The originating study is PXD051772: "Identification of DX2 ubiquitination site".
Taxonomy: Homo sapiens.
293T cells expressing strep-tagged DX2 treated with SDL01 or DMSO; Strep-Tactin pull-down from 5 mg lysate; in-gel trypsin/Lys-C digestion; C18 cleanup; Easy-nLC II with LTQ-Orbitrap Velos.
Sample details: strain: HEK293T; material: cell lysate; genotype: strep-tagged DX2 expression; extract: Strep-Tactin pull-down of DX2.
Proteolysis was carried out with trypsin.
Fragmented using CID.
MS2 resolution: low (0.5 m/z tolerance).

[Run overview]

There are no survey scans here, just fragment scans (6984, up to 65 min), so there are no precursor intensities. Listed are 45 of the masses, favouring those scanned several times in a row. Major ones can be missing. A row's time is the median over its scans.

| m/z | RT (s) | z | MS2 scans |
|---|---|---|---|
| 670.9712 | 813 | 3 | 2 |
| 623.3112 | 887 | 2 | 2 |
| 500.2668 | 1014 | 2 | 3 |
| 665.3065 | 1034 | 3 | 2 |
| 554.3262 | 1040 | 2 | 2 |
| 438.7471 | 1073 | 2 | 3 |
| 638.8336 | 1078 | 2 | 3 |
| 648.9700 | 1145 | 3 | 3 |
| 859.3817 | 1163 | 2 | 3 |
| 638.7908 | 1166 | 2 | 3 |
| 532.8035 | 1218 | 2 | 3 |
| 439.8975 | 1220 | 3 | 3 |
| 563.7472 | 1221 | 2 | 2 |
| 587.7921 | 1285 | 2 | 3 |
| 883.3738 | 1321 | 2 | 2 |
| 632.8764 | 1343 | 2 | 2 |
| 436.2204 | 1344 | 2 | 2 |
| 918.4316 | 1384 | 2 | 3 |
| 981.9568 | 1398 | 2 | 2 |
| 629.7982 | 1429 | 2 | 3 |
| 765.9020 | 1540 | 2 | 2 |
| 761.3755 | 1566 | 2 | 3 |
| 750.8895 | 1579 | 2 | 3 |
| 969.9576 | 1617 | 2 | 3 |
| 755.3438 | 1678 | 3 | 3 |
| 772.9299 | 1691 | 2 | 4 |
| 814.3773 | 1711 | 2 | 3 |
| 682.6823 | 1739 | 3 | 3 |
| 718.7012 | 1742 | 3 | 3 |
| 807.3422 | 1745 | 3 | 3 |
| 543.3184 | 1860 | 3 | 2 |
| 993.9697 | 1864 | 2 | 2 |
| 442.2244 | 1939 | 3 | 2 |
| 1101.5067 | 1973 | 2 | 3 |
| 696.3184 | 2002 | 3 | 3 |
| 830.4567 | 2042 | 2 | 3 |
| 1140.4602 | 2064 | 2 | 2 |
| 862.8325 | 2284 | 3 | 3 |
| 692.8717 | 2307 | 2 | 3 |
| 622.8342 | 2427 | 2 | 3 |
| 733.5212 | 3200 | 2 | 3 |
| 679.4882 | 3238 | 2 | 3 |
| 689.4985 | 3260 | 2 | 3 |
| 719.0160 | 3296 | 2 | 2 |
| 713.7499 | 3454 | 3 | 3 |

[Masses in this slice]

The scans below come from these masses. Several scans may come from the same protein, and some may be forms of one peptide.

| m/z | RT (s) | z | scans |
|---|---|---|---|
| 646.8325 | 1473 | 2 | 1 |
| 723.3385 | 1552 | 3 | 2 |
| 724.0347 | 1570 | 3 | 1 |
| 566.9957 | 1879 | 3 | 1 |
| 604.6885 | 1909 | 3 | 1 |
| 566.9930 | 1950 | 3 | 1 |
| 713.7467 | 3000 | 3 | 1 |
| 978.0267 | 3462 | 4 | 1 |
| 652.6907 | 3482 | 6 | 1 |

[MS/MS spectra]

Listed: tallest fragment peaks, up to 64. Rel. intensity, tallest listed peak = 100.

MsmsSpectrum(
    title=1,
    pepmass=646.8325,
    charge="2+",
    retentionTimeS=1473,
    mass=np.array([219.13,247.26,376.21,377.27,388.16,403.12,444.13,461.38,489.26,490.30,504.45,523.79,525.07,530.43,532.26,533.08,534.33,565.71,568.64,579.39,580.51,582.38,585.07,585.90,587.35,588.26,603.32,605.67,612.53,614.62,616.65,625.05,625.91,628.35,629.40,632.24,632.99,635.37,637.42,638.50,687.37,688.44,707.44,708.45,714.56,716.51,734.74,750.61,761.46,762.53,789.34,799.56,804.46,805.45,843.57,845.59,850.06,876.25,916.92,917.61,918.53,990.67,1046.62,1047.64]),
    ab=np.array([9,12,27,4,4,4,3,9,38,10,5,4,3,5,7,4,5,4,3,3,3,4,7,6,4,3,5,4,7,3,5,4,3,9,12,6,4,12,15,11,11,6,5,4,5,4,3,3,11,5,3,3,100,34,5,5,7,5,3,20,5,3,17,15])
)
Best hit: FVELPGAEM(+15.99)GKV (very strong, 99%)
Source protein: Bifunctional glutamate/proline--tRNA ligase (EPRS1, P07814)
Peak labels: 579.39: y5, 707.44: y7, 804.46: y8, 917.61: y9, 1046.62: y10, 247.26: b2, 376.21: b3, 489.26: b4, 714.56: b7, 843.57: b8, 990.67: b9, 219.13: a2, 461.38: a4, 377.27: b3 iso1, 490.30: b4 iso1, 805.45: y8 iso1, 918.53: y9 iso1

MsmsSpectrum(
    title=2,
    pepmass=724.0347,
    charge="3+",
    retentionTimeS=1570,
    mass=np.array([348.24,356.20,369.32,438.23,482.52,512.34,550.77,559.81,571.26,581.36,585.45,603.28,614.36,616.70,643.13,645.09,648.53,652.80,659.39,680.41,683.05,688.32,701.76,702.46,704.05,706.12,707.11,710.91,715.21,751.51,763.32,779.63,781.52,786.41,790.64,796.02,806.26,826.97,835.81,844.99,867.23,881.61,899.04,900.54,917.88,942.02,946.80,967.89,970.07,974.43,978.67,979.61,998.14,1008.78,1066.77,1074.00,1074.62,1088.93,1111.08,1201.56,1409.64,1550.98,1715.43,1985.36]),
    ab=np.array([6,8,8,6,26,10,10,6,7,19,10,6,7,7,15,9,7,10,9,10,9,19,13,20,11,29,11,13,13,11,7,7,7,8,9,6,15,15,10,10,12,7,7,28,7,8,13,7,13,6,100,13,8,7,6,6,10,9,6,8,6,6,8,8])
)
Best hit: TIGVM(+15.99)TMVHGDNM(+15.99)GLVLPPR (very weak, 35%) or TIGVMTM(+15.99)VHGDNM(+15.99)GLVLPPR (very weak, 30%) or TIGVM(+15.99)TM(+15.99)VHGDNMGLVLPPR (very weak, 20%)
The peaks do not settle the modification site.
Source protein: Bifunctional glutamate/proline--tRNA ligase (EPRS1, P07814)
Peak labels for the first candidate: 369.32: y3, 482.52: y4, 581.36: y5, 751.51: y7, 826.97: y15++, 900.54: y16++, 978.67: y18++, 844.99: b16++, 881.61: y8-NH3, 786.41: b15-H2O++

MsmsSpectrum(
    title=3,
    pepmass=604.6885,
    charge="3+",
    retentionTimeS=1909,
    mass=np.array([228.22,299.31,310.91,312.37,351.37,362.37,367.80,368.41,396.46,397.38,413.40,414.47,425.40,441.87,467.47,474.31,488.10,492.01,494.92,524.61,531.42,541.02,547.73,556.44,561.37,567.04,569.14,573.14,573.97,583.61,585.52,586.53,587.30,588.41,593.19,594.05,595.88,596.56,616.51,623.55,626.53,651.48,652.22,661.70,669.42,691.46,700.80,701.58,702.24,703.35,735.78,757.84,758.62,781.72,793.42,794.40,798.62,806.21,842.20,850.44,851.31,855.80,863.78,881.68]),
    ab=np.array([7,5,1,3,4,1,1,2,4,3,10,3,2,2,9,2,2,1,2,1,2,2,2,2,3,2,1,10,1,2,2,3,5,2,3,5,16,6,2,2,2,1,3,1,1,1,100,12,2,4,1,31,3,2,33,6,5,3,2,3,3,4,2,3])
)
Best hit: INANPASPPLSLLVLHR (very strong, 99%)
Source protein: Aminoacyl tRNA synthase complex-interacting multifunctional protein 2 (AIMP2, Q13155)
Peak labels: 312.37: y2, 425.40: y3, 573.14: y10++, 616.51: y11++, 652.22: y12++, 700.80: y13++, 757.84: y14++, 793.42: y15++, 228.22: b2, 299.31: b3, 413.40: b4, 414.47: b4 iso1

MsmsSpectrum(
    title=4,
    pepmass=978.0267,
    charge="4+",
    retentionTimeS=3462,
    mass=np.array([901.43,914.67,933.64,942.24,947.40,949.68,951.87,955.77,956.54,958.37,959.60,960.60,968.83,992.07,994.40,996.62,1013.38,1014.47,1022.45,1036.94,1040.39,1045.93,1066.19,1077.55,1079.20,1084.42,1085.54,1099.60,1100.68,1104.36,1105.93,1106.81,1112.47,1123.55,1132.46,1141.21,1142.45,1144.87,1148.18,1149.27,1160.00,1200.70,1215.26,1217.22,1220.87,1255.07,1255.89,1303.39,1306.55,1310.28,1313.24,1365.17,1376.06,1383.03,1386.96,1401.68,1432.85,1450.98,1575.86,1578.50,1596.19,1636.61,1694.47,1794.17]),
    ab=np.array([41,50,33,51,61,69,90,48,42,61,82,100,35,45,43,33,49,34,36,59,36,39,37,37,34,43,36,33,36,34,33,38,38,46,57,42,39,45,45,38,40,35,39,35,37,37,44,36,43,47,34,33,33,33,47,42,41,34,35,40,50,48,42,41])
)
Best hit: no reliable match

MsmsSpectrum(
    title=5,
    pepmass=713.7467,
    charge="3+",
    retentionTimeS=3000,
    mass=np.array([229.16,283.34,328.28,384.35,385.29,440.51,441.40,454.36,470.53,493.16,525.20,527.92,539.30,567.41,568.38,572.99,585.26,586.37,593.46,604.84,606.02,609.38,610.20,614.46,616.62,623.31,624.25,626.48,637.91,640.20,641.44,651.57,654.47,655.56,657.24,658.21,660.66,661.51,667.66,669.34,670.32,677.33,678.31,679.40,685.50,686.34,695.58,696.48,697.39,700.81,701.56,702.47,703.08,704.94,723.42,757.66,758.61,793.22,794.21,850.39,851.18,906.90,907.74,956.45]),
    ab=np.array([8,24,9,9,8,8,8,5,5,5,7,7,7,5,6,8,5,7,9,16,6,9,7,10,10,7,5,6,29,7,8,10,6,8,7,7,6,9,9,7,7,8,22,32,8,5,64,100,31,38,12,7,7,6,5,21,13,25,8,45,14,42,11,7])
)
Against scan 3, the neutral mass is about 327.17 Da heavier. Recurring here: scan 3's y10++, y11++, y13++, y14++ and y15++. Shifted by that mass: scan 3's b3 to 626.48 (b6 here).
Best hit: DIVINANPASPPLSLLVLHR (very strong, 99%)
Source protein: Aminoacyl tRNA synthase complex-interacting multifunctional protein 2 (AIMP2, Q13155)
Peak labels: 572.99: y10++, 616.62: y11++, 700.81: y13++, 757.66: y14++, 793.22: y15++, 850.39: y16++, 906.90: y17++, 604.84: y17+++, 637.91: y18+++, 229.16: b2, 328.28: b3, 626.48: b6, 695.58: b14++, 609.38: b6-NH3, 723.42: b7-NH3

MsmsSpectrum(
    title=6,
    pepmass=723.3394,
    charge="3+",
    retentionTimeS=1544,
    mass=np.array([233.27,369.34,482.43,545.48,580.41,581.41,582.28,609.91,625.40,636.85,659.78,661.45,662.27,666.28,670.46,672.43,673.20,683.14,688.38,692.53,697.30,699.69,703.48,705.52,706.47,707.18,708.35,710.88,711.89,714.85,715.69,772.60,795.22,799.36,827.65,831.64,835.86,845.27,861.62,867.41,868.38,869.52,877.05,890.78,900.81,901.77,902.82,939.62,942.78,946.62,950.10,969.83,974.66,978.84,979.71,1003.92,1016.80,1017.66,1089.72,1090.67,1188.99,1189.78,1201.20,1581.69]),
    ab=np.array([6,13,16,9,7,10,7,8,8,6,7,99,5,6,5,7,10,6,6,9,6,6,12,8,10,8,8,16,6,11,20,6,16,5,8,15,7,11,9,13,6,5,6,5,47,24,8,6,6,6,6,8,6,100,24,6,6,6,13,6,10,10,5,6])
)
Best hit: C(+57.02)GN(+0.98)TM(+15.99)SVPLLTDAATVSGAER selected as M+1 (very weak, 20%) or C(+57.02)GNTM(+15.99)SVPLLTDAATVSGAER selected as M+2 (very weak, 5%)
The 1 Da shift has two readings: isotope or deamidation.
Source protein: Acyl-protein thioesterase 2 (LYPLA2, O95372), if the peptide is right
Peak labels for the first candidate: 861.62: y9, 867.41: y17++, 1003.92: y20++, 581.41: b5, 715.69: b14-H2O++

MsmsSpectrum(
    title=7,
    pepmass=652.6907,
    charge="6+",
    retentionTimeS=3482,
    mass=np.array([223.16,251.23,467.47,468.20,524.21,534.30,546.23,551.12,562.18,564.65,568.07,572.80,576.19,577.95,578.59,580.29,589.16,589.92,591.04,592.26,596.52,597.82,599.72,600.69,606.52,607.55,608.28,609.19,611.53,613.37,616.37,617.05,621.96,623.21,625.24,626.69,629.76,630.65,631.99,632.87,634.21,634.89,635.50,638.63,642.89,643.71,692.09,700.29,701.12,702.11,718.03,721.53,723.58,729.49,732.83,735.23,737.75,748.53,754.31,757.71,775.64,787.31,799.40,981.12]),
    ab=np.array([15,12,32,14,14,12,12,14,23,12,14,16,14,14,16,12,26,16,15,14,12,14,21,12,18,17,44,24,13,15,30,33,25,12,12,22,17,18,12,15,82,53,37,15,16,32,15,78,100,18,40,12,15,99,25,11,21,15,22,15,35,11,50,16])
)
Best hit: SYGPAPGAGHVQDYGALKDIVINANPASPPLSLLVLHR selected as M+3 (weak, 50%)
Source protein: a variant or close relative of Aminoacyl tRNA synthase complex-interacting multifunctional protein 2 (AIMP2, Q13155), if the peptide is right
Peak labels: 524.21: y4, 251.23: b2, 729.49: b15++, 775.64: b23+++, 799.40: b24+++, 223.16: a2

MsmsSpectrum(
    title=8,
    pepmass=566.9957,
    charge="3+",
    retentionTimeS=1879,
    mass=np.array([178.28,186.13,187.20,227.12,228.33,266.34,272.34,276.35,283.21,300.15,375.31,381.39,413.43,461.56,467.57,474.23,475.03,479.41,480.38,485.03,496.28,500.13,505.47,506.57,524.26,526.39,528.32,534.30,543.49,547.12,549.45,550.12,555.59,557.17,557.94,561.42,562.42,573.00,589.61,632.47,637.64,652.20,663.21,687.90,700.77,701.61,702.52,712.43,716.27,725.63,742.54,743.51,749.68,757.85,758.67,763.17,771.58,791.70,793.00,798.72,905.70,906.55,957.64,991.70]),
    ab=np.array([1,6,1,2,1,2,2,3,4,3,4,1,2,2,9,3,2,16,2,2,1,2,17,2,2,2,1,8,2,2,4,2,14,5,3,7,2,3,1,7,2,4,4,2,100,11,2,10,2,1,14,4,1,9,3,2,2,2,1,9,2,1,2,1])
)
Against scan 3, the neutral mass is about 113.08 Da lighter. Shared peaks include that scan's y10++, y13++ and y14++. Moved by the same mass: that scan's b3 to 186.13 (b2 here), b4 to 300.15 (b3 here).
Best hit: NANPASPPLSLLVLHR (very strong, 99%)
Source protein: Aminoacyl tRNA synthase complex-interacting multifunctional protein 2 (AIMP2, Q13155)
Peak labels: 573.00: y10++, 700.77: y13++, 757.85: y14++, 505.47: y14+++, 186.13: b2, 300.15: b3, 375.31: b8++, 763.17: b15++, 283.21: b3-NH3, 467.57: y13+++ or y8-NH3++

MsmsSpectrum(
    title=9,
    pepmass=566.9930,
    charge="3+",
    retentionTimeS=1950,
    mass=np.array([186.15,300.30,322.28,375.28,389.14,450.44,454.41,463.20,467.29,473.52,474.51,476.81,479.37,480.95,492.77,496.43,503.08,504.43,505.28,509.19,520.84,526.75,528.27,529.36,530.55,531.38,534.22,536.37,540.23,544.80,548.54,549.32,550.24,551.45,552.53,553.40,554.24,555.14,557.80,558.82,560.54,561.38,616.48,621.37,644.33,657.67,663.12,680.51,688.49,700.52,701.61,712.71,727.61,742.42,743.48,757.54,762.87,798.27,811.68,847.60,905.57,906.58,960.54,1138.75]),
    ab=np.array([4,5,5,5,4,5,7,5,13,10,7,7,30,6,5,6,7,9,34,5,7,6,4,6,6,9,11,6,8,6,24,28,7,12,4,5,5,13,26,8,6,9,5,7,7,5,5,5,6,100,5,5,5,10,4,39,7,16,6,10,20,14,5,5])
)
Best hit: NANPASPPLSLLVLHR (weak, 40%)
Source protein: Aminoacyl tRNA synthase complex-interacting multifunctional protein 2 (AIMP2, Q13155), if the peptide is right
Peak labels: 616.48: y11++, 700.52: y13++, 757.54: y14++, 505.28: y14+++, 186.15: b2, 300.30: b3, 555.14: b6, 375.28: b8++, 561.38: p-H2O+++

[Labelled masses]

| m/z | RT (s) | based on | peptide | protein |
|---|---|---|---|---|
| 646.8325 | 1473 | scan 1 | FVELPGAEM(+15.99)GKV | EPRS1 |
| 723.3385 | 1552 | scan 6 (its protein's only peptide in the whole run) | C(+57.02)GN(+0.98)TM(+15.99)SVPLLTDAATVSGAER selected as M+1 (only a guess) | LYPLA2, if the peptide is right (rests on one peptide) |
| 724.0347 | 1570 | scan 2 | TIGVM(+15.99)TMVHGDNM(+15.99)GLVLPPR (site uncertain) | EPRS1 |
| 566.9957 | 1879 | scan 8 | NANPASPPLSLLVLHR | AIMP2 |
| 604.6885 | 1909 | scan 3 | INANPASPPLSLLVLHR | AIMP2 |
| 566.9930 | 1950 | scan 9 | NANPASPPLSLLVLHR (only a guess) | AIMP2, if the peptide is right |
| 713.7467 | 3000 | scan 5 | DIVINANPASPPLSLLVLHR | AIMP2 |
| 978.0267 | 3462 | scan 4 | unknown | - |
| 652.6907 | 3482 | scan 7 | SYGPAPGAGHVQDYGALKDIVINANPASPPLSLLVLHR selected as M+3 (uncertain) | a variant or close relative of AIMP2, if the peptide is right |

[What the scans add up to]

- Scans 1 and 2: 2 peptides of Bifunctional glutamate/proline--tRNA ligase (EPRS1, P07814). These scans cover residues 187-198 and 1279-1298 of its 1512 residues.
- Scans 3, 5 and 8: 3 peptides of Aminoacyl tRNA synthase complex-interacting multifunctional protein 2 (AIMP2, Q13155). These scans cover residues 121-140 of its 320 residues. Scans 7 and 9 may belong here too.